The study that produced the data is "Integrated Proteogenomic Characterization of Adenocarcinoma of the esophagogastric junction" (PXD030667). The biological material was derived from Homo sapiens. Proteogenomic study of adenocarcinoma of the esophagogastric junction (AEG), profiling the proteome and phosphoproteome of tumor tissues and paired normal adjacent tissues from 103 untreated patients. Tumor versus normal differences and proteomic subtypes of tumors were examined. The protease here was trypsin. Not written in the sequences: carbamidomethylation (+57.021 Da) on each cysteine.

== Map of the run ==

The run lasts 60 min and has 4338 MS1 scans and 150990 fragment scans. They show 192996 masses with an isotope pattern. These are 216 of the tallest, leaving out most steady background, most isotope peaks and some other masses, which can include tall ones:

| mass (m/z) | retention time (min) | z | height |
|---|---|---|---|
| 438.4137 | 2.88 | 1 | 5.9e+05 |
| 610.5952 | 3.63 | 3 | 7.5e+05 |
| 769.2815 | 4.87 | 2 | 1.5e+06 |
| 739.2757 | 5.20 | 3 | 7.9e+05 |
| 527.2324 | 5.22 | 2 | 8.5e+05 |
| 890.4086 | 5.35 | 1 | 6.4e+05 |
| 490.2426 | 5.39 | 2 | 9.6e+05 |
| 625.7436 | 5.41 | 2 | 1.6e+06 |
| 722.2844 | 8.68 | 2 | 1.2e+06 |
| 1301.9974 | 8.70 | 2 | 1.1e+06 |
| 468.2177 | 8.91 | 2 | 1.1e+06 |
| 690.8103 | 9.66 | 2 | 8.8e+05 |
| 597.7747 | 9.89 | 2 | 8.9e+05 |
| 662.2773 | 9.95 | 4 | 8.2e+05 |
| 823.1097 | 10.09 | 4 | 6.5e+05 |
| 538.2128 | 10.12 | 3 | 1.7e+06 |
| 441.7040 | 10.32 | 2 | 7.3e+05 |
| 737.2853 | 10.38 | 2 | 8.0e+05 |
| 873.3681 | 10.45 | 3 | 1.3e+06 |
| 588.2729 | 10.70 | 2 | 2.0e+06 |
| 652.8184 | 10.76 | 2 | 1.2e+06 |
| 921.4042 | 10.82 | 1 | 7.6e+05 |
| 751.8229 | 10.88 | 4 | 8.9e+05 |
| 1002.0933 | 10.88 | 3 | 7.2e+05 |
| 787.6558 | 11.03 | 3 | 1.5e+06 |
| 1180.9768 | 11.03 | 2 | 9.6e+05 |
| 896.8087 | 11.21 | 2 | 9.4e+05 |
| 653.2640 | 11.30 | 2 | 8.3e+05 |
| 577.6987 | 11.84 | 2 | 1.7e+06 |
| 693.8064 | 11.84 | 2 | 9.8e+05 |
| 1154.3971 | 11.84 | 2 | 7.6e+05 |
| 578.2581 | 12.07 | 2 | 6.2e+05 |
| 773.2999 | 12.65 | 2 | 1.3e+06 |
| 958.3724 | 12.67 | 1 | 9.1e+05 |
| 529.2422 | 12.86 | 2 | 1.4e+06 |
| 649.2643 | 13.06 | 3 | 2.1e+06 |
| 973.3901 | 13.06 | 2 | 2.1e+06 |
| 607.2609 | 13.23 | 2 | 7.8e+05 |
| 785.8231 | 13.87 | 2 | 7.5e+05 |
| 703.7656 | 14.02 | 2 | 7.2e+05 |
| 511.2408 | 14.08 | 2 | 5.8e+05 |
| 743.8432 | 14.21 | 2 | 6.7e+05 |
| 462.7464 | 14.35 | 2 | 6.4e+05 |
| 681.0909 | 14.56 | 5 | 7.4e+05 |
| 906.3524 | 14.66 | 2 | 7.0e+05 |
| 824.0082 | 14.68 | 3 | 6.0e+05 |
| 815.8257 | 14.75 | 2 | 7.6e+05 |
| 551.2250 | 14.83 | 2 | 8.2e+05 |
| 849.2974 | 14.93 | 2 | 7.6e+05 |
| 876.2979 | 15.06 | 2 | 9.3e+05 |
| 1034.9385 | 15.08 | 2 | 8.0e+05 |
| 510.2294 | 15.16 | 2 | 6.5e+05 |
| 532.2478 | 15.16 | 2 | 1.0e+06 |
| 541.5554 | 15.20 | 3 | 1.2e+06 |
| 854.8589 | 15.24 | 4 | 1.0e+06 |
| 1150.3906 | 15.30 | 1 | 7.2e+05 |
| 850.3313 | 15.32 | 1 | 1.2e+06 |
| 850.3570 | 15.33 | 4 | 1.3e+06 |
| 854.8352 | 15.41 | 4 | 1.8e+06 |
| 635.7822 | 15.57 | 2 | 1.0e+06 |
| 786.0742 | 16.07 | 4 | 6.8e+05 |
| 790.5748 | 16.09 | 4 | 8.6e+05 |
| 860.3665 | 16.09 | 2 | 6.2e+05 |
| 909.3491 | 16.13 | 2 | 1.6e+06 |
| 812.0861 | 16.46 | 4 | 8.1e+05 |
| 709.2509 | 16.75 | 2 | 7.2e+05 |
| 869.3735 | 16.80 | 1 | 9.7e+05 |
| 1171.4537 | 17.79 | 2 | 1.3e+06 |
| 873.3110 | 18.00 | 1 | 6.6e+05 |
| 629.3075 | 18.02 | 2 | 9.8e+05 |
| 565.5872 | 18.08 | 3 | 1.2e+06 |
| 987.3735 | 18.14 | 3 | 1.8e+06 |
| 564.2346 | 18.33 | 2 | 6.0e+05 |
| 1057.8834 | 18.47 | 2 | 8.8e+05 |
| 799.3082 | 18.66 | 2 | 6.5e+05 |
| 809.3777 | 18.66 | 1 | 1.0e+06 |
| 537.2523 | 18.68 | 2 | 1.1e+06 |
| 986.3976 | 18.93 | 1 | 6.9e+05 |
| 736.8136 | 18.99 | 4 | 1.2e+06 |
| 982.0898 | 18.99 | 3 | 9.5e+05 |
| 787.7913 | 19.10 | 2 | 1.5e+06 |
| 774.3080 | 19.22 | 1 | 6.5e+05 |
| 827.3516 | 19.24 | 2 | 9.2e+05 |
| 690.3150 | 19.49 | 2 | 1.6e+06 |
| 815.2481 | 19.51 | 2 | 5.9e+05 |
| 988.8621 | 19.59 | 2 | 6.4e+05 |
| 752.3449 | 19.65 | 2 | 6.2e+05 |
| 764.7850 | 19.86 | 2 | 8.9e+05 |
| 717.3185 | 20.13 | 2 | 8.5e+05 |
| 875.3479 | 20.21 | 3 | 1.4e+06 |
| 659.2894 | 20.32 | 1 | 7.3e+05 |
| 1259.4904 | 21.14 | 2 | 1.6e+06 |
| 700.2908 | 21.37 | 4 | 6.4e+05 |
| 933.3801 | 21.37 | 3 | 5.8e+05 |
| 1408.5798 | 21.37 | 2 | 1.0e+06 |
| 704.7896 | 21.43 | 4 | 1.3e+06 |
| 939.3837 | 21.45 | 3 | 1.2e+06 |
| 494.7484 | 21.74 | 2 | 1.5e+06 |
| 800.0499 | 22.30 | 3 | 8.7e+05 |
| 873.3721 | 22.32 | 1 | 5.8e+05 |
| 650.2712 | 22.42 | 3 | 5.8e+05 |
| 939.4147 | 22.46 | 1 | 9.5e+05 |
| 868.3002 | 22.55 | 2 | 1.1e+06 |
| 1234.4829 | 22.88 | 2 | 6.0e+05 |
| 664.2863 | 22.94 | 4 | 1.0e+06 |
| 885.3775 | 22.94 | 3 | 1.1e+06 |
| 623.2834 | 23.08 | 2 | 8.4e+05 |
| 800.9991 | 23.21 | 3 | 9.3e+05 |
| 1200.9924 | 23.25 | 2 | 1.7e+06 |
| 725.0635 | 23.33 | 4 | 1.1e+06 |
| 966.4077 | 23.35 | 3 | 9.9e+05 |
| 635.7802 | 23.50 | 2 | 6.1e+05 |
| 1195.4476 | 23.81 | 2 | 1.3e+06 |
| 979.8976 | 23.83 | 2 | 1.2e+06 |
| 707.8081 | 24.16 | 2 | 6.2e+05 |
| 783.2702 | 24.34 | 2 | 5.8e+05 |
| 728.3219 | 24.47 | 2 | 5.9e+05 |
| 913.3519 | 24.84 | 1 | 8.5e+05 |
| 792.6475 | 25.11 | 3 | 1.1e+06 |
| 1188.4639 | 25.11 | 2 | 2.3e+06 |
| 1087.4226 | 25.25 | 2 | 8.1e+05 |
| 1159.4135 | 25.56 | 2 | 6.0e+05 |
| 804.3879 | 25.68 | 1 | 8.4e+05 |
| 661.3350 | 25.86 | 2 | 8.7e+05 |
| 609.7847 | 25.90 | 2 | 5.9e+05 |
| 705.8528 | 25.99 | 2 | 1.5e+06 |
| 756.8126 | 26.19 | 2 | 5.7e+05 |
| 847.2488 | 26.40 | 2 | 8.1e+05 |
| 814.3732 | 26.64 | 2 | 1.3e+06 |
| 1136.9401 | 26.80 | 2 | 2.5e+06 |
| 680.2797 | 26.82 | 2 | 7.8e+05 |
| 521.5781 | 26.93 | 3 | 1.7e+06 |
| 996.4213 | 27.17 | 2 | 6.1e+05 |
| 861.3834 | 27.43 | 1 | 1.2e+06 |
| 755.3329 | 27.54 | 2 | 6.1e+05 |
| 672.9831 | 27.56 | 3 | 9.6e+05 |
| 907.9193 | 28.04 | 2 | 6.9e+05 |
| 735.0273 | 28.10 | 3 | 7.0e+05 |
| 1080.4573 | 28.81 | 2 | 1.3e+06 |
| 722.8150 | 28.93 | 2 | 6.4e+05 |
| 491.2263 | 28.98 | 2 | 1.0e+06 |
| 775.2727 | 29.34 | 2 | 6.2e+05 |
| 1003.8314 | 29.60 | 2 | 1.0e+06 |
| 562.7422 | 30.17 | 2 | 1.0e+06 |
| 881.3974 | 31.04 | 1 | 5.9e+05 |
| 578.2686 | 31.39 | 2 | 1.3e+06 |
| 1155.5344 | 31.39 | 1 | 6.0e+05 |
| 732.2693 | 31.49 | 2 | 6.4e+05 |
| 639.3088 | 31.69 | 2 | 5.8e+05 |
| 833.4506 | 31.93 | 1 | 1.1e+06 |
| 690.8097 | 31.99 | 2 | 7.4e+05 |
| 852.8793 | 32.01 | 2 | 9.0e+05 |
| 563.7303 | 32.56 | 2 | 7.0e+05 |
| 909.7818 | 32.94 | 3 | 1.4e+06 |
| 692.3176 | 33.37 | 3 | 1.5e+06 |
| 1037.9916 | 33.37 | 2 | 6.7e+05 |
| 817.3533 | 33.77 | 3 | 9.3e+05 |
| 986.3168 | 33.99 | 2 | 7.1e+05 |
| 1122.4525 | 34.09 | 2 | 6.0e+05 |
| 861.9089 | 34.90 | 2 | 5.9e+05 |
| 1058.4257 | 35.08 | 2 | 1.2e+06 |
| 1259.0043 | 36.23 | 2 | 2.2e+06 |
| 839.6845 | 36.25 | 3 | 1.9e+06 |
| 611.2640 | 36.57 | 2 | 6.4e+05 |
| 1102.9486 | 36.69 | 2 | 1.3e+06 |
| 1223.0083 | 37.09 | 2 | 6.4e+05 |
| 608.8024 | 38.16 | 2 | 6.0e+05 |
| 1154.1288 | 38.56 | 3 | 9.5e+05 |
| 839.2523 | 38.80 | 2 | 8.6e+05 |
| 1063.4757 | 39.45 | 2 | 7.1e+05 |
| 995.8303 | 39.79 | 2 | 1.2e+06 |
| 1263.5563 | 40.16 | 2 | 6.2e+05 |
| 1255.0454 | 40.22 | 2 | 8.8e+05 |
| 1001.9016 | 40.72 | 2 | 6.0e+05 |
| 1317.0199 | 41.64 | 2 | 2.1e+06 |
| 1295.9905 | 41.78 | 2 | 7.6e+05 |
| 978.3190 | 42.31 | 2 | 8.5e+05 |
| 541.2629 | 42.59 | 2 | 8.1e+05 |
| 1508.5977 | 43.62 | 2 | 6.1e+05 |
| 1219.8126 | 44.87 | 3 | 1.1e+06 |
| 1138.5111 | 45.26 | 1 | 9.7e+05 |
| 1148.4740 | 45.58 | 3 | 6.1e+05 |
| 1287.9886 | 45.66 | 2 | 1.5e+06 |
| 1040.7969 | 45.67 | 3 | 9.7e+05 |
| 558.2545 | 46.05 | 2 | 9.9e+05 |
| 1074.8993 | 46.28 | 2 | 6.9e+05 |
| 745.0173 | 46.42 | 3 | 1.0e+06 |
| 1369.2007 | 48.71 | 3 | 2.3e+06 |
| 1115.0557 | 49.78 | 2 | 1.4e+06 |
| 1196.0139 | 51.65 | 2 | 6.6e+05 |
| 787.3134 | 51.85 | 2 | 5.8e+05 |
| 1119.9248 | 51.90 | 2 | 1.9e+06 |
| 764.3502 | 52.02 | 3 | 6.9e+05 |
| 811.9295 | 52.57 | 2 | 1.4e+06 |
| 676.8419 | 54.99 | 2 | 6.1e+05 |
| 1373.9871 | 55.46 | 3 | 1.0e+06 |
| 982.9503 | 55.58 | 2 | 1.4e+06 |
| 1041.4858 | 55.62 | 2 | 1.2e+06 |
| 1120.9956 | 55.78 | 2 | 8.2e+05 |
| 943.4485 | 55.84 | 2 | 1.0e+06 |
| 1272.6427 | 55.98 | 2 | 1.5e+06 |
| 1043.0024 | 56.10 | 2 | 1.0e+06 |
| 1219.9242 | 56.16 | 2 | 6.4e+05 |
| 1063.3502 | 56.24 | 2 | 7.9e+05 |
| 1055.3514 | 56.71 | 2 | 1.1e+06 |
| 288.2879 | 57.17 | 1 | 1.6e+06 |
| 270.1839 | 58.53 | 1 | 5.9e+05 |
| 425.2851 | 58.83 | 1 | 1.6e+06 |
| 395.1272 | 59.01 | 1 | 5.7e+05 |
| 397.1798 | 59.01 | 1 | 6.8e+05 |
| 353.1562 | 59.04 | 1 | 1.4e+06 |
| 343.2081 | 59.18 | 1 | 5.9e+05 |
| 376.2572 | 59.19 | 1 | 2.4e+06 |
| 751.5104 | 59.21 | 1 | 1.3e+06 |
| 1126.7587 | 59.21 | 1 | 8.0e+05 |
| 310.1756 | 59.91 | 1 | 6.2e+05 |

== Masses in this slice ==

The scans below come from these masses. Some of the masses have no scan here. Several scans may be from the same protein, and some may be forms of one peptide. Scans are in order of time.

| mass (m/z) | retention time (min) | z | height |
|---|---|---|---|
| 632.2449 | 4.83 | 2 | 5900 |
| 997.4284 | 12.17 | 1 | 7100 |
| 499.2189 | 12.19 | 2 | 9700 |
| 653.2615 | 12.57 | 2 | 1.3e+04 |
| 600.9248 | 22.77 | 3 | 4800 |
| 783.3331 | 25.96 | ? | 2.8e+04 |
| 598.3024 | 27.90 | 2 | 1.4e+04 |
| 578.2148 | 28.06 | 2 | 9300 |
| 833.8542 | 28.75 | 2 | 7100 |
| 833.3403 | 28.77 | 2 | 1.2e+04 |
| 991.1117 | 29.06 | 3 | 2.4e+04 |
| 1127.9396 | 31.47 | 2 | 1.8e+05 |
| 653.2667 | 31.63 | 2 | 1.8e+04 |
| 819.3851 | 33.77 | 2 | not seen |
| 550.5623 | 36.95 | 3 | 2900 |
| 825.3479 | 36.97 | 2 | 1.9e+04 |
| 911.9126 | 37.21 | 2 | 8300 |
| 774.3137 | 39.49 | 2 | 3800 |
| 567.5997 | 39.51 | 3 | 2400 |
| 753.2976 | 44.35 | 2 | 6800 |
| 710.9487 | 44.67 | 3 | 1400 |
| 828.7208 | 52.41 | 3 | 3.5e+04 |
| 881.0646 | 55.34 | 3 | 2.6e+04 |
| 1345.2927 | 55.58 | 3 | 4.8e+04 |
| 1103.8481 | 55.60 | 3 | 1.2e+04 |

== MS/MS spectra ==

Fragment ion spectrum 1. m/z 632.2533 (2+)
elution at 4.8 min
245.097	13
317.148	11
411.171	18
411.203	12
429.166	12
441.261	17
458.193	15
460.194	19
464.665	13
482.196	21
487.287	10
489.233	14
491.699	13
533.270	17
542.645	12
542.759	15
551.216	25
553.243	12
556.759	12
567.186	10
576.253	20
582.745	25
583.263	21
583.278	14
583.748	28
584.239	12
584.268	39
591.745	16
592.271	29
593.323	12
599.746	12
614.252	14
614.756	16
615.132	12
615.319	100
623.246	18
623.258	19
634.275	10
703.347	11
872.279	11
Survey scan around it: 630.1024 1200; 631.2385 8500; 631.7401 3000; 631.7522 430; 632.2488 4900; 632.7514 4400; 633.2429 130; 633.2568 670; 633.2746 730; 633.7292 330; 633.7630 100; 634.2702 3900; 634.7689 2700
Assignment: ASGEHS[Phospho]PGSGAAR 0.90
From: Aminopeptidase B (RNPEP, Q9H4A4)
Ion assignments: 615.32 [y7], 551.22 [b6-H3PO4], 482.20 [b5], 460.19 [y9²⁺], 623.26 [p-H2O²⁺], 583.28 [p-H3PO4²⁺], 411.20 [y9-H3PO4²⁺], 872.28 [b9-H2O]

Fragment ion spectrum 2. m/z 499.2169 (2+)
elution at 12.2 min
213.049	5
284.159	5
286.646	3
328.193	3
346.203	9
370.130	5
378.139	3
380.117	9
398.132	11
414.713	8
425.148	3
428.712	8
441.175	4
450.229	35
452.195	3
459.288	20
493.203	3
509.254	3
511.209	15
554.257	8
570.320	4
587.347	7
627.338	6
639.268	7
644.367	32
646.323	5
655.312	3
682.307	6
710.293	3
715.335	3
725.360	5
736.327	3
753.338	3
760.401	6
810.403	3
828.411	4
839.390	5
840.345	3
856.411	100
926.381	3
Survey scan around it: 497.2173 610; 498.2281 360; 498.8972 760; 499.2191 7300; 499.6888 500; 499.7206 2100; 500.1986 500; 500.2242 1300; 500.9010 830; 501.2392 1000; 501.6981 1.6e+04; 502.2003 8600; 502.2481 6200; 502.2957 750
Assignment: AS[Phospho]DGQLQAK 0.99
From: SH2 domain-containing protein 3A (SH2D3A, Q9BRG2)
Ion assignments: 450.23 [p-H3PO4²⁺], 644.37 [y6], 459.29 [y4], 346.20 [y3], 554.26 [b6-H3PO4], 414.71 [y8-H3PO4²⁺], 587.35 [y5], 627.34 [y6-NH3], 682.31 [b7-H3PO4], 570.32 [y5-NH3], 441.18 [b5-H3PO4], 828.41 [y8-H3PO4], 926.38 [y8], 328.19 [y3-H2O], 753.34 [b8-H3PO4]

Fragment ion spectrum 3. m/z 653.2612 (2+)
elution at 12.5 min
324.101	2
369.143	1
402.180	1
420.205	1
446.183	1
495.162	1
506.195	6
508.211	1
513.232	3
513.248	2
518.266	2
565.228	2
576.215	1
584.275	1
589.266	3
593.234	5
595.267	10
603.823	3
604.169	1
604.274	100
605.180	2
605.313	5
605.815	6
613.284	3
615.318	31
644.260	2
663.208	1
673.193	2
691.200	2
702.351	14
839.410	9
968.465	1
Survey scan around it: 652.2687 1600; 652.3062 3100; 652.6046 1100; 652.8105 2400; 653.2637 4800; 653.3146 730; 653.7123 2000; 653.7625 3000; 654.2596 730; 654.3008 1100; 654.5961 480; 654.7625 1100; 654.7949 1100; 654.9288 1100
Assignment: [Acetyl]-AS[Phospho]GEHSPGSGAAR 0.99
From: Aminopeptidase B (RNPEP, Q9H4A4)
Ion assignments: 604.27 [p-H3PO4²⁺], 615.32 [y7], 702.35 [y8], 839.41 [y9], 506.20 [b5-H3PO4], 593.23 [b6-H3PO4], 644.26 [p-H2O²⁺], 518.27 [y6], 513.25 [y11²⁺], 673.19 [b6-H2O], 691.20 [b6], 420.21 [y9²⁺], 604.17 [b5], 495.16 [b10²⁺], 369.14 [b4-H3PO4], 968.47 [y10], 446.18 [b10-H3PO4²⁺], 663.21 [a6]

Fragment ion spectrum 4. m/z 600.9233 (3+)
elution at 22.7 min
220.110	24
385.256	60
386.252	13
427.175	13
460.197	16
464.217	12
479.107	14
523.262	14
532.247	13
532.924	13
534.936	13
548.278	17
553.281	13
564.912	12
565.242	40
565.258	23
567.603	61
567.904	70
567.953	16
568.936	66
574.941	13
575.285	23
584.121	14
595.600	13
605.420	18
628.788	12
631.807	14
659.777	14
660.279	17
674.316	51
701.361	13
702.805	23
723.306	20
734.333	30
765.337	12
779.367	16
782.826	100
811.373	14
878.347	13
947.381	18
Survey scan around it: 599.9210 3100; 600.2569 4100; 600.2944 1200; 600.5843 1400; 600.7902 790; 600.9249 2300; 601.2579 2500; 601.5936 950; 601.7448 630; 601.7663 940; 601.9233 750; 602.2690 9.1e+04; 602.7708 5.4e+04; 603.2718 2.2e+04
Assignment: VHCFTCAACKT[Phospho]PIR 0.55
From: PDZ and LIM domain protein 7 (PDLIM7, Q9NR12), if the peptide is right
Ion assignments: 782.83 [y12²⁺], 567.90 [y13³⁺], 385.26 [y3], 702.81 [y11²⁺], 947.38 [b8], 660.28 [b11-H3PO4²⁺ M+1], 659.78 [b11-H3PO4²⁺]

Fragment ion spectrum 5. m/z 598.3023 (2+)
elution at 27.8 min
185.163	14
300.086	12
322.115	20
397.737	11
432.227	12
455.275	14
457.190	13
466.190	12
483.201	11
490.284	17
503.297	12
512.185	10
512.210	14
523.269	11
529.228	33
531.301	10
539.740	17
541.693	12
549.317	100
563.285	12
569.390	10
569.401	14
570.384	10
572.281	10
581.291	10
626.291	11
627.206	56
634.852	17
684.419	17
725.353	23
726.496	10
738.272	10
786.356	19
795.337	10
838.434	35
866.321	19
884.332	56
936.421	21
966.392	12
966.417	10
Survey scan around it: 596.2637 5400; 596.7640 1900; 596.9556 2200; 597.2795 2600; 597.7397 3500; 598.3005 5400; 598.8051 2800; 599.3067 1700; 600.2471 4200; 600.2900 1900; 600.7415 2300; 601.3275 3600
Assignment: RTSS[Phospho]DPVLLK 0.40 or RTS[Phospho]SDPVLLK 0.35 or RT[Phospho]SSDPVLLK 0.20
From: SH2 domain-containing protein 3A (SH2D3A, Q9BRG2)
Ion assignments, taking the likeliest candidate: 549.32 [p-H3PO4²⁺], 627.21 [b5], 838.43 [b8-H3PO4], 529.23 [b5-H3PO4], 725.35 [b7-H3PO4], 936.42 [b8], 684.42 [y6], 569.40 [y5], 626.29 [b6-H3PO4], 512.19 [b4]

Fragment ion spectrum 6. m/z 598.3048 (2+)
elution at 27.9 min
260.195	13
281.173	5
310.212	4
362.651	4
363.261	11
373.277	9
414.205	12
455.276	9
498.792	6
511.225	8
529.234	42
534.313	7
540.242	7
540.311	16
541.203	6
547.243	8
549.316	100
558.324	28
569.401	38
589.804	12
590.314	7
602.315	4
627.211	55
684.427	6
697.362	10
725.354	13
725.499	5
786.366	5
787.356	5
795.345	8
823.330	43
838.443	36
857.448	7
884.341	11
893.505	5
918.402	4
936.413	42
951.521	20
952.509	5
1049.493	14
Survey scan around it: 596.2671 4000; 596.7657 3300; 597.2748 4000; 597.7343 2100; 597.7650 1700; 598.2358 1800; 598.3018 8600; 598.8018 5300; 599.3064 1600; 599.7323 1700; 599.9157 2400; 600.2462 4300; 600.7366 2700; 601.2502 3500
Assignment: RTSS[Phospho]DPVLLK 0.40 or RTS[Phospho]SDPVLLK 0.40 or RT[Phospho]SSDPVLLK 0.15
From: SH2 domain-containing protein 3A (SH2D3A, Q9BRG2)
Ion assignments, taking the likeliest candidate: 549.32 [p-H3PO4²⁺], 627.21 [b5], 823.33 [b7], 936.41 [b8], 529.23 [b5-H3PO4], 569.40 [y5], 838.44 [b8-H3PO4], 951.52 [b9-H3PO4], 1049.49 [b9], 725.35 [b7-H3PO4], 260.20 [y2], 414.21 [b4-H3PO4], 373.28 [y3], 684.43 [y6], 310.21 [int(PVL)], 918.40 [b8-H2O]

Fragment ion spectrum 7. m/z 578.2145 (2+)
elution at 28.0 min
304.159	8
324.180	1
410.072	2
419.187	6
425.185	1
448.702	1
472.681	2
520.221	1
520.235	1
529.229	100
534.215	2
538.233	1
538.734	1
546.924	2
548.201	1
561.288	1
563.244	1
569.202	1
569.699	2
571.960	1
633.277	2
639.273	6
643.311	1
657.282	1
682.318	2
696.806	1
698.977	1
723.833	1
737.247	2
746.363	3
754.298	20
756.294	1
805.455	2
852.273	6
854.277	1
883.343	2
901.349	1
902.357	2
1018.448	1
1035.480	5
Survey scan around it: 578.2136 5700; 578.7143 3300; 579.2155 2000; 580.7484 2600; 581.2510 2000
Assignment: NFGGDMDDER 0.35
From: Polyadenylate-binding protein 4-like (PABPC4L, P0CB38), if the peptide is right
Ion assignments: 304.16 [y2], 852.27 [b8], 419.19 [y3], 737.25 [b7], 534.22 [y4], 569.70 [p-NH3²⁺], 569.20 [p-H2O²⁺]

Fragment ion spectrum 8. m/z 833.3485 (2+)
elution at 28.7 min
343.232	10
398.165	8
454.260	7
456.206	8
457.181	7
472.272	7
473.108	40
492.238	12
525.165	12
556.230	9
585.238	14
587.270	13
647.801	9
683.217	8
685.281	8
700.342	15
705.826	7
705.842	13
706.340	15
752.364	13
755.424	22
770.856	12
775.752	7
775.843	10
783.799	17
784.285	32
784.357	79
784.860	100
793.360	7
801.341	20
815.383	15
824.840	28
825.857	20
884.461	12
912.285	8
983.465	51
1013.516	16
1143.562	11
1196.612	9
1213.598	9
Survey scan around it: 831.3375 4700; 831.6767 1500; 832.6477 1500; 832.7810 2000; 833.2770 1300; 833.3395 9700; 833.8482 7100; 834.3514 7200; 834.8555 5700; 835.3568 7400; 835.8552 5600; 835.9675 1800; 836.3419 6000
Assignment: WSNS[Phospho]QPADLAHM[Oxidation]GR 0.75 or WS[Phospho]NSQPADLAHM[Oxidation]GR 0.10
From: SH2 domain-containing protein 3A (SH2D3A, Q9BRG2)
Ion assignments, taking the likeliest candidate: 784.86 [p-H3PO4²⁺ M+1], 784.36 [p-H3PO4²⁺], 983.47 [y9], 824.84 [p-NH3²⁺], 801.34 [p-CH4SO²⁺], 815.38 [y7], 700.34 [y6], 585.24 [b5-H3PO4], 587.27 [y5], 492.24 [y9²⁺], 647.80 [y12-H3PO4²⁺], 683.22 [b5], 457.18 [b4-H3PO4]

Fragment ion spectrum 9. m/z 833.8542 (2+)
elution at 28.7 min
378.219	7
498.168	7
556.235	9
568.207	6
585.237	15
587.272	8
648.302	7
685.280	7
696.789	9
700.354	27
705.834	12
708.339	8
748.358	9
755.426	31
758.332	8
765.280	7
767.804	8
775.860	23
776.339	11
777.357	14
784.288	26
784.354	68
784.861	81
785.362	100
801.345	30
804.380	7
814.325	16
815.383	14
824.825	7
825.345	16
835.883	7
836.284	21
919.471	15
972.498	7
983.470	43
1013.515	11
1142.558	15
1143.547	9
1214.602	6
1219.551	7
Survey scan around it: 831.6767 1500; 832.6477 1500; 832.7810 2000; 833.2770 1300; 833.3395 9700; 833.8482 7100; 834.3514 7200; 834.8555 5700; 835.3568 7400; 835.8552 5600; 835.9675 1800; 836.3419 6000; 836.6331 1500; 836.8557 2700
Assignment: WSNS[Phospho]QPADLAHM[Oxidation]GR selected as M+1 0.65 or WS[Phospho]NSQPADLAHM[Oxidation]GR selected as M+1 0.15
From: SH2 domain-containing protein 3A (SH2D3A, Q9BRG2), if the peptide is right
Ion assignments, taking the likeliest candidate: 785.36 [p-H3PO4²⁺ M+2], 784.86 [p-H3PO4²⁺ M+1], 784.35 [p-H3PO4²⁺], 983.47 [y9], 801.35 [p-CH4SO²⁺], 700.35 [y6], 919.47 [y9-CH4SO], 585.24 [b5-H3PO4], 815.38 [y7], 696.79 [y12²⁺], 587.27 [y5], 824.83 [p-NH3²⁺]

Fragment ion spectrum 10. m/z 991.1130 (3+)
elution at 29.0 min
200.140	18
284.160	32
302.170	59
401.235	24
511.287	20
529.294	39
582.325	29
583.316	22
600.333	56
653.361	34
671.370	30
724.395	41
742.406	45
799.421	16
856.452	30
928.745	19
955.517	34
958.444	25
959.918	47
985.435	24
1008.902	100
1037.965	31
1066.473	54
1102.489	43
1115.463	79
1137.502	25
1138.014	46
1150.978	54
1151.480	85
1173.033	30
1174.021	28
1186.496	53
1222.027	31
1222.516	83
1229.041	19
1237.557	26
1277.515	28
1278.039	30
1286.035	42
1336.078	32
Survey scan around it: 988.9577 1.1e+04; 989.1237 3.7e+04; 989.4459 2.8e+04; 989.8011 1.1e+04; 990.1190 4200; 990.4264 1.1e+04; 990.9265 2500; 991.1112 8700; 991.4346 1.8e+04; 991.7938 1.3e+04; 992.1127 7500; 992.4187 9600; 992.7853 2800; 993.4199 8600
Assignment: TSIVQAAAGGVPGGGSNNGKT[Phospho]PVCHQCHK selected as M+2 0.35 or TSIVQAAAGGVPGGGS[Phospho]NN[Deamidated]GKTPVCHQCHK selected as M+1 0.35 or TSIVQAAAGGVPGGGS[Phospho]N[Deamidated]NGKTPVCHQCHK selected as M+1 0.10 or TSIVQAAAGGVPGGGS[Phospho]NNGKTPVCHQCHK selected as M+2 0.10
From: PDZ and LIM domain protein 7 (PDLIM7, Q9NR12)
Ion assignments, taking the likeliest candidate: 302.17 [b3], 600.33 [b6], 742.41 [b8], 724.40 [b8-H2O], 529.29 [b5], 653.36 [b7-H2O], 955.52 [b11], 284.16 [b3-H2O], 856.45 [b10], 671.37 [b7], 582.33 [b6-H2O], 401.24 [b4], 511.29 [b5-H2O], 799.42 [b9]

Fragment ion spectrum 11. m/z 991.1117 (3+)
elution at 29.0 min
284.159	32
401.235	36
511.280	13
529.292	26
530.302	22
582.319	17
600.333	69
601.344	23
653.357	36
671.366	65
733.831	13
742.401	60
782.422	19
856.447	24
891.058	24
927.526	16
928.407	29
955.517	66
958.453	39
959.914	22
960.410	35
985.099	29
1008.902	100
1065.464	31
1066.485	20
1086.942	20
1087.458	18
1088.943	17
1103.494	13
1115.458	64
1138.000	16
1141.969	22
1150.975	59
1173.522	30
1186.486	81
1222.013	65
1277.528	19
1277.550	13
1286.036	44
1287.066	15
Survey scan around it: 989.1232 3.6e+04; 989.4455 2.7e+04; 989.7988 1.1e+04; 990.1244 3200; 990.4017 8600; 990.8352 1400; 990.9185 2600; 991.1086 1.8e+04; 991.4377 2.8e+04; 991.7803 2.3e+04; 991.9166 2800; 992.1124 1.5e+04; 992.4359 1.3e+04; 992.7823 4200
Assignment: TSIVQAAAGGVPGGGS[Phospho]NN[Deamidated]GKTPVCHQCHK selected as M+1 0.65 or TSIVQAAAGGVPGGGSNNGKT[Phospho]PVCHQCHK selected as M+2 0.15 or TSIVQAAAGGVPGGGS[Phospho]N[Deamidated]NGKTPVCHQCHK selected as M+1 0.05
From: PDZ and LIM domain protein 7 (PDLIM7, Q9NR12)
Ion assignments, taking the likeliest candidate: 600.33 [b6], 955.52 [b11], 671.37 [b7], 742.40 [b8], 401.24 [b4], 653.36 [b7-H2O], 284.16 [b3-H2O], 1065.46 [y8], 985.10 [p-NH3³⁺], 529.29 [b5], 856.45 [b10], 1141.97 [y22-NH3²⁺], 582.32 [b6-H2O], 511.28 [b5-H2O], 733.83 [y12²⁺]

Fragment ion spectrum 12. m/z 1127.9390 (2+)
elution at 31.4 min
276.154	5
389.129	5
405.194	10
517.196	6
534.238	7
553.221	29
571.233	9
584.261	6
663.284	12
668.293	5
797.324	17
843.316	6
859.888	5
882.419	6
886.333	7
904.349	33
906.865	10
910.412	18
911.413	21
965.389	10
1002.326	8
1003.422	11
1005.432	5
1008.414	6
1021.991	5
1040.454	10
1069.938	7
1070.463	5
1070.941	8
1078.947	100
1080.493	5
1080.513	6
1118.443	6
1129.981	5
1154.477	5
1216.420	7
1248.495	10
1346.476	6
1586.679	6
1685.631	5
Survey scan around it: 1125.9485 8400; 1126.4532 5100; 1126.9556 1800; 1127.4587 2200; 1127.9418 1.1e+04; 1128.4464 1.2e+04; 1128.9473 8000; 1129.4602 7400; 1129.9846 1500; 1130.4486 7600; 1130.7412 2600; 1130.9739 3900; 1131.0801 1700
Assignment: unassigned

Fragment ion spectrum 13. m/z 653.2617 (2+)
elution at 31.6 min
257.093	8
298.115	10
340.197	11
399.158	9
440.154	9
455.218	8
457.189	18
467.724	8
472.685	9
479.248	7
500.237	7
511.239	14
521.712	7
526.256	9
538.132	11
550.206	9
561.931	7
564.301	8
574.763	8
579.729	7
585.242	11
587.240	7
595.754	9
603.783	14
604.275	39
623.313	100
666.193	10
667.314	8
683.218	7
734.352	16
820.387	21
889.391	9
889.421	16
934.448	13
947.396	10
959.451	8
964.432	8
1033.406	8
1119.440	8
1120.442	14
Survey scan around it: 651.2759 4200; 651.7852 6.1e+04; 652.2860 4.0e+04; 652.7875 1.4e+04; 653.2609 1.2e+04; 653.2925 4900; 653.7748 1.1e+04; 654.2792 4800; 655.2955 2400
Assignment: WSNS[Phospho]QPADLAH 0.98
From: SH2 domain-containing protein 3A (SH2D3A, Q9BRG2)
Ion assignments: 623.31 [y6], 604.28 [p-H3PO4²⁺], 820.39 [y8-H3PO4], 457.19 [b4-H3PO4], 734.35 [y7-NH3], 511.24 [y10-H3PO4²⁺], 934.45 [y9-H3PO4], 538.13 [b4-NH3], 585.24 [b5-H3PO4], 340.20 [y3], 666.19 [b5-NH3], 526.26 [y5], 455.22 [y4], 1119.44 [y10], 467.72 [y9-H3PO4²⁺], 683.22 [b5]

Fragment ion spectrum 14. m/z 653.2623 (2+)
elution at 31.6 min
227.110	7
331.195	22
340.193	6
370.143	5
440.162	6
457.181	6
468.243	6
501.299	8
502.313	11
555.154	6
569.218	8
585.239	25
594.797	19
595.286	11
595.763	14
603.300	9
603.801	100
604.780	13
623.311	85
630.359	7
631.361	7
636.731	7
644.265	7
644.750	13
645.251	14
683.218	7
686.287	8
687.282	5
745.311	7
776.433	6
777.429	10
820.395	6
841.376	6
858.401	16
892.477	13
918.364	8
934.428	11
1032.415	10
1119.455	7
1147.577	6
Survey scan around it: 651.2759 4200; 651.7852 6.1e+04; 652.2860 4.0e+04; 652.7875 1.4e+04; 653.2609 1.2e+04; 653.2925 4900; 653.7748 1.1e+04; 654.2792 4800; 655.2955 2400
The same precursor as scan 13 and at about the same time. The peaks in common include that scan's b5, y3, y6 and y10.
Assignment: WSNS[Phospho]QPADLAH 0.98
From: SH2 domain-containing protein 3A (SH2D3A, Q9BRG2)
Ion assignments: 623.31 [y6], 585.24 [b5-H3PO4], 645.25 [p-NH3²⁺ M+1], 644.75 [p-NH3²⁺], 934.43 [y9-H3PO4], 1032.42 [y9], 918.36 [y8], 683.22 [b5], 1119.46 [y10], 644.27 [p-H2O²⁺], 227.11 [y2], 820.40 [y8-H3PO4], 340.19 [y3], 468.24 [int(PADLA)], 555.15 [b4], 457.18 [b4-H3PO4], 370.14 [b3-H2O]

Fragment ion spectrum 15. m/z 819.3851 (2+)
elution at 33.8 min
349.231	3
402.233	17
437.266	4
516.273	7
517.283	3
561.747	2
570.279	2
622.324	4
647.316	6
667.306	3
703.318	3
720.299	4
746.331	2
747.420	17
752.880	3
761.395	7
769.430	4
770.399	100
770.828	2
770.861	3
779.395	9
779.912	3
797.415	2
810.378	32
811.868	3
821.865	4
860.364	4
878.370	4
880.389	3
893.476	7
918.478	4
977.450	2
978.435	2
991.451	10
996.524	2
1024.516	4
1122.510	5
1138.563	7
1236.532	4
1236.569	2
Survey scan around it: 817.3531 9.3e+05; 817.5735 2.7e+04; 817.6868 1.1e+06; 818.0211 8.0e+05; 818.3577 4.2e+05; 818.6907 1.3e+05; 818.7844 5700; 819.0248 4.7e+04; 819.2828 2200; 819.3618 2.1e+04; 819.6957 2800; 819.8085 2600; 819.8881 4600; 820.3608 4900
Assignment: RPIS[Phospho]ADSAIMNPASK 0.99
From: Clathrin heavy chain 1 (CLTC, Q00610)
Ion assignments: 770.40 [p-H3PO4²⁺], 810.38 [p-H2O²⁺], 402.23 [y4], 991.45 [b9], 1138.56 [b11-H3PO4], 893.48 [b9-H3PO4], 516.27 [y5], 647.32 [y6], 1122.51 [b10], 1024.52 [b10-H3PO4], 622.32 [b6-H3PO4], 1236.53 [b11], 878.37 [b8], 860.36 [b8-H2O], 720.30 [b6], 918.48 [y9], 349.23 [b3-H2O], 667.31 [b12²⁺], 561.75 [b10²⁺], 746.33 [b14²⁺]

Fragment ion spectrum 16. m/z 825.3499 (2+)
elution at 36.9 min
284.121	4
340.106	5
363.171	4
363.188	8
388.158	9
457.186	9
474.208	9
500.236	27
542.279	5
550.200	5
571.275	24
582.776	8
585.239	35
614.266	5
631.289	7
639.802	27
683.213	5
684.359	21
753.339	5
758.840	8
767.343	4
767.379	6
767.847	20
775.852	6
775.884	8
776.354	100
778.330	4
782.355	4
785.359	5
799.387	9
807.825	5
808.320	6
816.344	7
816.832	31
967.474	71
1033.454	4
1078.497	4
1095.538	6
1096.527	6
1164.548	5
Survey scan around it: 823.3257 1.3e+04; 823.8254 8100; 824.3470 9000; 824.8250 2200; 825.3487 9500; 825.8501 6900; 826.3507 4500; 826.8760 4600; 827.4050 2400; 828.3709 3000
Against scan 14, this peptide measures about 344.18 Da heavier. Shared peaks include that scan's b5. Moved by the same mass: scan 14's y2 to 571.28 (y5 here), y3 to 684.36 (y6 here), y6 to 967.47 (y9 here).
Assignment: WSNS[Phospho]QPADLAHMGR 0.99
From: SH2 domain-containing protein 3A (SH2D3A, Q9BRG2)
Ion assignments: 776.35 [p-H3PO4²⁺], 967.47 [y9], 585.24 [b5-H3PO4], 816.83 [p-NH3²⁺], 500.24 [y4], 639.80 [y12-H3PO4²⁺], 571.28 [y5], 684.36 [y6], 457.19 [b4-H3PO4], 799.39 [y7], 388.16 [b3], 363.19 [y3], 582.78 [y11-H3PO4²⁺], 816.34 [p-H2O²⁺], 1095.54 [y10], 753.34 [b7-H3PO4], 683.21 [b5], 1164.55 [y11-H3PO4], 284.12 [int(PAD)], 782.36 [y7-NH3], 1078.50 [y10-NH3]

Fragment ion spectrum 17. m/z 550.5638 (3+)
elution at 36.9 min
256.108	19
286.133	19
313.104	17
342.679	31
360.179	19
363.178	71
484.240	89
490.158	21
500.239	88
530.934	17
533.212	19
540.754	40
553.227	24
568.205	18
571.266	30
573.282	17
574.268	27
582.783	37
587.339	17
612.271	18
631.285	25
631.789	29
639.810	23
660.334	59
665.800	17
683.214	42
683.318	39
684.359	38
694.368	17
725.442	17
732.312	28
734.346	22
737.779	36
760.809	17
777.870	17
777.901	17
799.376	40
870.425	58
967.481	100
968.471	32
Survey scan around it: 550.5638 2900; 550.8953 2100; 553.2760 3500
Same neutral mass as scan 16, in a different charge state and at about the same time. The peaks in common include scan 16's b5, y3, y4, y5, y6, y7 and y9.
Assignment: WSNS[Phospho]QPADLAHMGR 0.85 or WS[Phospho]NSQPADLAHMGR 0.10
From: SH2 domain-containing protein 3A (SH2D3A, Q9BRG2)
Ion assignments, taking the likeliest candidate: 967.48 [y9], 484.24 [y9²⁺], 500.24 [y4], 363.18 [y3], 870.43 [y8], 683.21 [b5], 799.38 [y7], 683.32 [y13-H3PO4²⁺], 684.36 [y6], 582.78 [y11-H3PO4²⁺], 342.68 [y6²⁺], 571.27 [y5], 732.31 [y13²⁺], 639.81 [y12-H3PO4²⁺], 256.11 [b2-H2O]

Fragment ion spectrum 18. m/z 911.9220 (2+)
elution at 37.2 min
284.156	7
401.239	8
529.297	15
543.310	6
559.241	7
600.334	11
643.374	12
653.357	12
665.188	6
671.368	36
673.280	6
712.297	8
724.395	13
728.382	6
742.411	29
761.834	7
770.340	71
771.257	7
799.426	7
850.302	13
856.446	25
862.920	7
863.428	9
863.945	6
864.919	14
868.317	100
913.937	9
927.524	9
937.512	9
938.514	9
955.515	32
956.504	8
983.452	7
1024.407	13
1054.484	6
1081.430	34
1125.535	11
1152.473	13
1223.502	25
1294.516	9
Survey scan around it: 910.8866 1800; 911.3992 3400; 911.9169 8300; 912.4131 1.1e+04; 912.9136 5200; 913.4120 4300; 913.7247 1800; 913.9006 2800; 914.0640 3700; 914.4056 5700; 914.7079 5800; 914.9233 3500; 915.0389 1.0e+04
Assignment: TSIVQAAAGGVPGGGS[Phospho]NN[Deamidated]GK 0.75 or TSIVQAAAGGVPGGGS[Phospho]N[Deamidated]NGK 0.15
From: PDZ and LIM domain protein 7 (PDLIM7, Q9NR12)
Ion assignments, taking the likeliest candidate: 868.32 [y9], 770.34 [y9-H3PO4], 671.37 [b7], 1081.43 [y12], 955.52 [b11], 742.41 [b8], 1223.50 [y14], 856.45 [b10], 529.30 [b5], 850.30 [y9-H2O], 1152.47 [y13], 724.40 [b8-H2O], 1024.41 [y11], 653.36 [b7-H2O], 643.37 [a7], 600.33 [b6], 1125.54 [y14-H3PO4], 938.51 [b11-H2O M+1], 927.52 [a11], 863.43 [p-H3PO4²⁺ M+1], 937.51 [b11-H2O], 401.24 [b4], 799.43 [b9], 559.24 [y6-H3PO4], 862.92 [p-H3PO4²⁺], 771.26 [y8], 983.45 [y12-H3PO4], 284.16 [b3-H2O], 1054.48 [y13-H3PO4], 673.28 [y8-H3PO4]

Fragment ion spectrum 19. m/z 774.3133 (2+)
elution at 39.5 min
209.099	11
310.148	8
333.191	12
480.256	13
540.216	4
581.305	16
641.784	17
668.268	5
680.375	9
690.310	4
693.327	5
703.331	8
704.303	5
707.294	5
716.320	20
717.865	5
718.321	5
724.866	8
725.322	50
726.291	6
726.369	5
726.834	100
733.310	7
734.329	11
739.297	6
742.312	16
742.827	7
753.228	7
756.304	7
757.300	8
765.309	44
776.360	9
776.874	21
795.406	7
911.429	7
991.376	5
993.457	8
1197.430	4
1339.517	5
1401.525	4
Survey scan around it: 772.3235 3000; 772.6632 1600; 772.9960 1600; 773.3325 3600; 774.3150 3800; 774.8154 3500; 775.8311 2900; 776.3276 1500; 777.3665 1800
Assignment: AHTM[Oxidation]T[Phospho]DDVTFWK 0.90 or AHT[Phospho]M[Oxidation]TDDVTFWK 0.05
From: Clathrin heavy chain 1 (CLTC, Q00610)
Ion assignments, taking the likeliest candidate: 725.32 [p-H3PO4²⁺], 765.31 [p-H2O²⁺], 742.31 [p-CH4SO²⁺], 581.31 [y4], 480.26 [y3], 333.19 [y2], 209.10 [b2], 680.38 [y5], 310.15 [b3], 993.46 [y8-H3PO4], 795.41 [y6], 753.23 [b6], 1339.52 [y10], 1197.43 [b10-H2O], 1401.53 [b11], 540.22 [b5-H3PO4]

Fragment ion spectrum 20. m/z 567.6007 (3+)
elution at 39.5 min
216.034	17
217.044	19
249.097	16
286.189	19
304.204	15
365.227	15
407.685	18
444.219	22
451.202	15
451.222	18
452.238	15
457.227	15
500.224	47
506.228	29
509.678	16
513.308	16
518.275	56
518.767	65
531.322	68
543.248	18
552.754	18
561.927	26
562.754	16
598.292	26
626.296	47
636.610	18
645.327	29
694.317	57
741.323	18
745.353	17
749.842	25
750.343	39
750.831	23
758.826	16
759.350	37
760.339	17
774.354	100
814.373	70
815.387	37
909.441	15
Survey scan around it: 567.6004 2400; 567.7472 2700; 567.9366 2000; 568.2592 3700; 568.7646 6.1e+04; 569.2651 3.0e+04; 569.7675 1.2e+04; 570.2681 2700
Assignment: ALEHFTDLY[Phospho]DIKR 0.99
From: Clathrin heavy chain 1 (CLTC, Q00610)
Ion assignments: 774.35 [y5], 814.37 [b7], 531.32 [y4], 694.32 [y10²⁺], 750.34 [y11-NH3²⁺], 815.39 [y12²⁺], 506.23 [y11³⁺], 598.29 [b5], 561.93 [p-NH3³⁺], 749.84 [y11-H2O²⁺], 444.22 [y6²⁺], 286.19 [y2-NH3], 407.69 [b7²⁺], 543.25 [y8-H2O²⁺], 451.22 [b4], 758.83 [y11²⁺], 513.31 [y4-H2O], 909.44 [b8-H2O]

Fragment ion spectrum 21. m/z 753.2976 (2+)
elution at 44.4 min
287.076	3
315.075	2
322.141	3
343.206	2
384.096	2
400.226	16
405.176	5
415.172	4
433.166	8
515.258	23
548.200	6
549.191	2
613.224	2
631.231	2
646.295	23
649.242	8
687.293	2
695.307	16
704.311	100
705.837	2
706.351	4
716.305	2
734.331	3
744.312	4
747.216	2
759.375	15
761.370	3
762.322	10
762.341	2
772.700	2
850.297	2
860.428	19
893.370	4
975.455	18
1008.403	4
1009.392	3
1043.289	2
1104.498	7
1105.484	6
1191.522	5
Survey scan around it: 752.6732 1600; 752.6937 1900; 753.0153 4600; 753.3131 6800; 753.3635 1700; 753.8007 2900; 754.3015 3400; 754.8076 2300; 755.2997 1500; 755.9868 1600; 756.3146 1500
Assignment: S[Phospho]FSEDTLMDGPAR 0.98
From: SH2 domain-containing protein 3A (SH2D3A, Q9BRG2)
Ion assignments: 704.31 [p-H3PO4²⁺], 646.30 [y6], 515.26 [y5], 860.43 [y8], 975.46 [y9], 400.23 [y4], 759.38 [y7], 762.32 [b7-H3PO4], 649.24 [b6-H3PO4], 433.17 [b4-H3PO4], 1104.50 [y10], 548.20 [b5-H3PO4], 1191.52 [y11], 893.37 [b8-H3PO4], 1008.40 [b9-H3PO4], 287.08 [a2], 384.10 [b3-H2O], 747.22 [b6], 315.08 [b2], 343.21 [y3]

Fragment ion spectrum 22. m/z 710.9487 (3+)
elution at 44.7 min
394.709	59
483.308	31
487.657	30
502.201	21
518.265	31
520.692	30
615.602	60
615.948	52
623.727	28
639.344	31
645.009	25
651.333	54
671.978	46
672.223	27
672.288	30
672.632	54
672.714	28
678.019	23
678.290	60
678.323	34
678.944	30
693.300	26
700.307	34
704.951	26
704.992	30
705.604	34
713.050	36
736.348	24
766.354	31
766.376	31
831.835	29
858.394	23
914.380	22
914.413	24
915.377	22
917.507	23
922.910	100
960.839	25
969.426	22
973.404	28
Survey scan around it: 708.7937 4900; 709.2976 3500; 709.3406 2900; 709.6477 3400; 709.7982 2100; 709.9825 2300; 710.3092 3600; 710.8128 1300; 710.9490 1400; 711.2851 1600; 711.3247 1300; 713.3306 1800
Assignment: GMDS[Phospho]EDDLRDEVEDAVQK 0.70
From: OTU domain-containing protein 3 (OTUD3, Q5T2D3), if the peptide is right
Ion assignments: 922.91 [y16-H3PO4²⁺], 678.29 [p-H3PO4³⁺], 394.71 [y7²⁺], 651.33 [y11²⁺], 766.35 [y13²⁺], 672.22 [b11²⁺], 704.95 [p-H2O³⁺], 914.38 [y15²⁺]

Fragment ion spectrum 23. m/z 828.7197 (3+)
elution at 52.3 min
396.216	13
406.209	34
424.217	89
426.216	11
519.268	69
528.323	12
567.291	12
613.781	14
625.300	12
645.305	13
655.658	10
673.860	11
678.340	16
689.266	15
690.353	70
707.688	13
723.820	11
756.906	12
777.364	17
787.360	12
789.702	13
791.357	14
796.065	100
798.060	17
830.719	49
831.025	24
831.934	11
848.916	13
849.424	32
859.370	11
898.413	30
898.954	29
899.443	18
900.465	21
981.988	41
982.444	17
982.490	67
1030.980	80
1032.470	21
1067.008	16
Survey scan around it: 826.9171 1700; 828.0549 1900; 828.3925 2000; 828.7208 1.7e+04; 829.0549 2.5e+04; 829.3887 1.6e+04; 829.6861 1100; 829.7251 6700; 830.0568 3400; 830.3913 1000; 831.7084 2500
Assignment: PGPTAPS[Phospho]PTSRPPWAVDPAFAER 0.85
From: PDZ and LIM domain protein 7 (PDLIM7, Q9NR12)
Ion assignments: 796.07 [p-H3PO4³⁺], 424.22 [b5], 1030.98 [y18²⁺], 690.35 [y6], 982.49 [y18-H3PO4²⁺ M+1], 981.99 [y18-H3PO4²⁺], 406.21 [b5-H2O], 898.95 [y16²⁺], 777.36 [y21³⁺], 982.44 [y17²⁺], 678.34 [y12²⁺], 613.78 [b12²⁺], 848.92 [b17-H3PO4²⁺]

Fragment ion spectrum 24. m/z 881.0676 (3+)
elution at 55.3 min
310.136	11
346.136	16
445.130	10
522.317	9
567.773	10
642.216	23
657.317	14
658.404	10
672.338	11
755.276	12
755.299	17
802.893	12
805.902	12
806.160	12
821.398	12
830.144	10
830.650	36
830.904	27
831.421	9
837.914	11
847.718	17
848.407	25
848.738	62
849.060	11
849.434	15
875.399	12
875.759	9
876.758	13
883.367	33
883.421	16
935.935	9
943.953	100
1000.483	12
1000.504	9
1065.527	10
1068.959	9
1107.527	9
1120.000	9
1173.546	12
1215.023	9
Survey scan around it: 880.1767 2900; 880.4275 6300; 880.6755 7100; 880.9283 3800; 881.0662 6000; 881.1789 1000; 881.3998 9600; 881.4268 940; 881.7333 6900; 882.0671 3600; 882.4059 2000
Assignment: T[Phospho]PSFELPDASERPPTYCELVPR 0.40 or TPS[Phospho]FELPDASERPPTYCELVPR 0.20
From: SH2 domain-containing protein 3A (SH2D3A, Q9BRG2), if the peptide is right
Ion assignments, taking the likeliest candidate: 943.95 [y16²⁺], 848.74 [p-H3PO4³⁺ M+1], 848.41 [p-H3PO4³⁺], 642.22 [b5], 755.30 [b6], 657.32 [b6-H3PO4], 1173.55 [y20-NH3²⁺], 875.40 [p-NH3³⁺], 837.91 [y14²⁺], 1000.50 [y17²⁺]

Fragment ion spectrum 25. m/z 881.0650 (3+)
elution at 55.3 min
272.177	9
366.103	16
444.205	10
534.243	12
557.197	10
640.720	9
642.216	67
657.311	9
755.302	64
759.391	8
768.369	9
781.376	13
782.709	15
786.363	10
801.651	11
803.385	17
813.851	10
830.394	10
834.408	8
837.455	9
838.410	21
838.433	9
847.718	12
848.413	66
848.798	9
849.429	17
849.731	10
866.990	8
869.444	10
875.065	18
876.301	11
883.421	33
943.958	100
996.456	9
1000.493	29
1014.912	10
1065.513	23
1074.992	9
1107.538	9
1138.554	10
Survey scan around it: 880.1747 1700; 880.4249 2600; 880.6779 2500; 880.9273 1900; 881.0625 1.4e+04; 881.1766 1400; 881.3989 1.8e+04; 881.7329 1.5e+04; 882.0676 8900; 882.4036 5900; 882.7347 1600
Assignment: T[Phospho]PSFELPDASERPPTYCELVPR 0.45 or TPS[Phospho]FELPDASERPPTYCELVPR 0.15
From: SH2 domain-containing protein 3A (SH2D3A, Q9BRG2), if the peptide is right
Ion assignments, taking the likeliest candidate: 943.96 [y16²⁺], 642.22 [b5], 848.41 [p-H3PO4³⁺], 755.30 [b6], 1000.49 [y17²⁺], 875.07 [p-H2O³⁺], 366.10 [b3], 1138.55 [y19²⁺], 1014.91 [b17²⁺], 272.18 [y2], 657.31 [b6-H3PO4]

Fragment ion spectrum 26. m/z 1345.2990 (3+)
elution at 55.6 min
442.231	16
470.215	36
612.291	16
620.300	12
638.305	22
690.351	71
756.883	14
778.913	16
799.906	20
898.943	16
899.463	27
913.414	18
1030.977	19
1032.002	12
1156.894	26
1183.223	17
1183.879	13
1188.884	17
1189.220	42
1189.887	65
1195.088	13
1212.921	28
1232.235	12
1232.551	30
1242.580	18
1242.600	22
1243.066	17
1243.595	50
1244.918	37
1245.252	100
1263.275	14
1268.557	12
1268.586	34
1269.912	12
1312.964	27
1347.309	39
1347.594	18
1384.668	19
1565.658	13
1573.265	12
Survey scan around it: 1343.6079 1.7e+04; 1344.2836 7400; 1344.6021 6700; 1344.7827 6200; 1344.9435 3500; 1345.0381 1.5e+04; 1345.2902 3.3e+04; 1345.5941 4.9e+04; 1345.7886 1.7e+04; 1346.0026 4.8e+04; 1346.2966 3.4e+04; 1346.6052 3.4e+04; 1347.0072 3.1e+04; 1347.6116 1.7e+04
Relative to scan 23, this peptide measures about 1549.74 Da heavier. Shared peaks include that scan's y6, y16²⁺ and y18²⁺.
Assignment: TEAPAPASSTPQEPWPGPTAPS[Phospho]PTSRPPWAVDPAFAER 0.55
From: PDZ and LIM domain protein 7 (PDLIM7, Q9NR12), if the peptide is right
Ion assignments: 1245.25 [y35³⁺ M+1], 690.35 [y6], 1244.92 [y35³⁺], 470.22 [b5], 1268.59 [y36³⁺], 638.31 [b7], 799.91 [y14²⁺], 1030.98 [y18²⁺], 913.41 [b10], 1347.59 [b14-NH3], 1242.58 [y23²⁺], 898.94 [y16²⁺], 620.30 [b7-H2O]

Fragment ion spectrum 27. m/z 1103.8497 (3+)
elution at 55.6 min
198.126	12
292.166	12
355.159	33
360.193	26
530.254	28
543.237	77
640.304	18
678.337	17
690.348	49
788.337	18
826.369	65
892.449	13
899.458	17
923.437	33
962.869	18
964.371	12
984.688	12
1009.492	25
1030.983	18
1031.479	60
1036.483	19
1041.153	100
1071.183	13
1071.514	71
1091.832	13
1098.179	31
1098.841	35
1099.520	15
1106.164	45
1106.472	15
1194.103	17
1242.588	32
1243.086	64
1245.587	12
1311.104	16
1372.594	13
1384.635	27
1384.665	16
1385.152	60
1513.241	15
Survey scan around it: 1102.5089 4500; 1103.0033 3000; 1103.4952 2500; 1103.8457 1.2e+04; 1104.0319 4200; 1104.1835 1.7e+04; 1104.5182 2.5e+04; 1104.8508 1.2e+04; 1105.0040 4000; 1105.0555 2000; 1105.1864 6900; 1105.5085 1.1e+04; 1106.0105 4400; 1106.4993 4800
Assignment: STPQEPWPGPTAPS[Phospho]PTSRPPWAVDPAFAER 0.35 or STPQEPWPGPTAPSPTS[Phospho]RPPWAVDPAFAER 0.15 or STPQEPWPGPTAPSPT[Phospho]SRPPWAVDPAFAER 0.05
From: PDZ and LIM domain protein 7 (PDLIM7, Q9NR12), if the peptide is right
Ion assignments, taking the likeliest candidate: 1041.15 [y28³⁺], 543.24 [b5], 826.37 [b7], 1243.09 [y23²⁺ M+1], 690.35 [y6], 355.16 [int(PQE)], 923.44 [b8], 1242.59 [y23²⁺], 1098.18 [p-NH3³⁺], 640.30 [b6], 1030.98 [y18²⁺], 678.34 [y12²⁺], 1071.18 [p-H3PO4³⁺]

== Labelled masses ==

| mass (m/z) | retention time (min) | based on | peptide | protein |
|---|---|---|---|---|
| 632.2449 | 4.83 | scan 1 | ASGEHS[Phospho]PGSGAAR | RNPEP |
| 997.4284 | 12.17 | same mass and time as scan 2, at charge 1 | AS[Phospho]DGQLQAK | SH2D3A |
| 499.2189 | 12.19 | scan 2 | AS[Phospho]DGQLQAK | SH2D3A |
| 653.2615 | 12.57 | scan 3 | [Acetyl]-AS[Phospho]GEHSPGSGAAR | RNPEP |
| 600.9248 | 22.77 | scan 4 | VHCFTCAACKT[Phospho]PIR (uncertain) | PDLIM7, if the peptide is right |
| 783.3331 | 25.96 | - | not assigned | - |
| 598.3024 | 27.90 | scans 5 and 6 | RTSS[Phospho]DPVLLK (site uncertain) | SH2D3A |
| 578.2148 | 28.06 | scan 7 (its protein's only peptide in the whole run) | NFGGDMDDER (only a guess) | PABPC4L, if the peptide is right (rests on one peptide) |
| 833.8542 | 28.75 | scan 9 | WSNS[Phospho]QPADLAHM[Oxidation]GR selected as M+1 (uncertain) | SH2D3A, if the peptide is right |
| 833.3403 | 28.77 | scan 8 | WSNS[Phospho]QPADLAHM[Oxidation]GR (site uncertain) | SH2D3A |
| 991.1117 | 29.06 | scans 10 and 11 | TSIVQAAAGGVPGGGS[Phospho]NN[Deamidated]GKTPVCHQCHK selected as M+1 (modification uncertain) | PDLIM7 |
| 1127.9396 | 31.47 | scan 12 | not assigned | - |
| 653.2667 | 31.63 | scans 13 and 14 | WSNS[Phospho]QPADLAH | SH2D3A |
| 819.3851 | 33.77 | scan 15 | RPIS[Phospho]ADSAIMNPASK | CLTC |
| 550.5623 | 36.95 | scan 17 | WSNS[Phospho]QPADLAHMGR (site uncertain) | SH2D3A |
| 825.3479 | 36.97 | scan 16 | WSNS[Phospho]QPADLAHMGR | SH2D3A |
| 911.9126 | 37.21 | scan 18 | TSIVQAAAGGVPGGGS[Phospho]NN[Deamidated]GK (uncertain) | PDLIM7 |
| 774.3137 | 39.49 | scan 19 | AHTM[Oxidation]T[Phospho]DDVTFWK (site uncertain) | CLTC |
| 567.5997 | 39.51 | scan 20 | ALEHFTDLY[Phospho]DIKR | CLTC |
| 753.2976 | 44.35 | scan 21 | S[Phospho]FSEDTLMDGPAR | SH2D3A |
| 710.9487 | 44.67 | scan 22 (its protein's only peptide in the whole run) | GMDS[Phospho]EDDLRDEVEDAVQK (uncertain) | OTUD3, if the peptide is right (rests on one peptide) |
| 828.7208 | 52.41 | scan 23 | PGPTAPS[Phospho]PTSRPPWAVDPAFAER | PDLIM7 |
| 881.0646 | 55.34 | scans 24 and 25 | T[Phospho]PSFELPDASERPPTYCELVPR (only a guess) | SH2D3A, if the peptide is right |
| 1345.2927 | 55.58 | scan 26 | TEAPAPASSTPQEPWPGPTAPS[Phospho]PTSRPPWAVDPAFAER (uncertain) | PDLIM7, if the peptide is right |
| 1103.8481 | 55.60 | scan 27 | STPQEPWPGPTAPS[Phospho]PTSRPPWAVDPAFAER (only a guess) | PDLIM7, if the peptide is right |

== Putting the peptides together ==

- Scans 2, 5, 6, 8, 13, 14, 16, 17 and 21: 5 peptides of SH2 domain-containing protein 3A (SH2D3A, Q9BRG2). These scans cover residues 123-135, 144-157, 177-186 and 200-208 of its 576 residues. Scans 9, 24 and 25 may belong here too.
- Scans 10, 11, 18 and 23: 3 peptides of PDZ and LIM domain protein 7 (PDLIM7, Q9NR12). These scans cover residues 211-233 and 259-287 of its 457 residues. Scans 4, 26 and 27 may belong here too.
- Scans 15, 19 and 20: 3 peptides of Clathrin heavy chain 1 (CLTC, Q00610). These scans cover residues 64-78, 101-112 and 626-638 of its 1675 residues.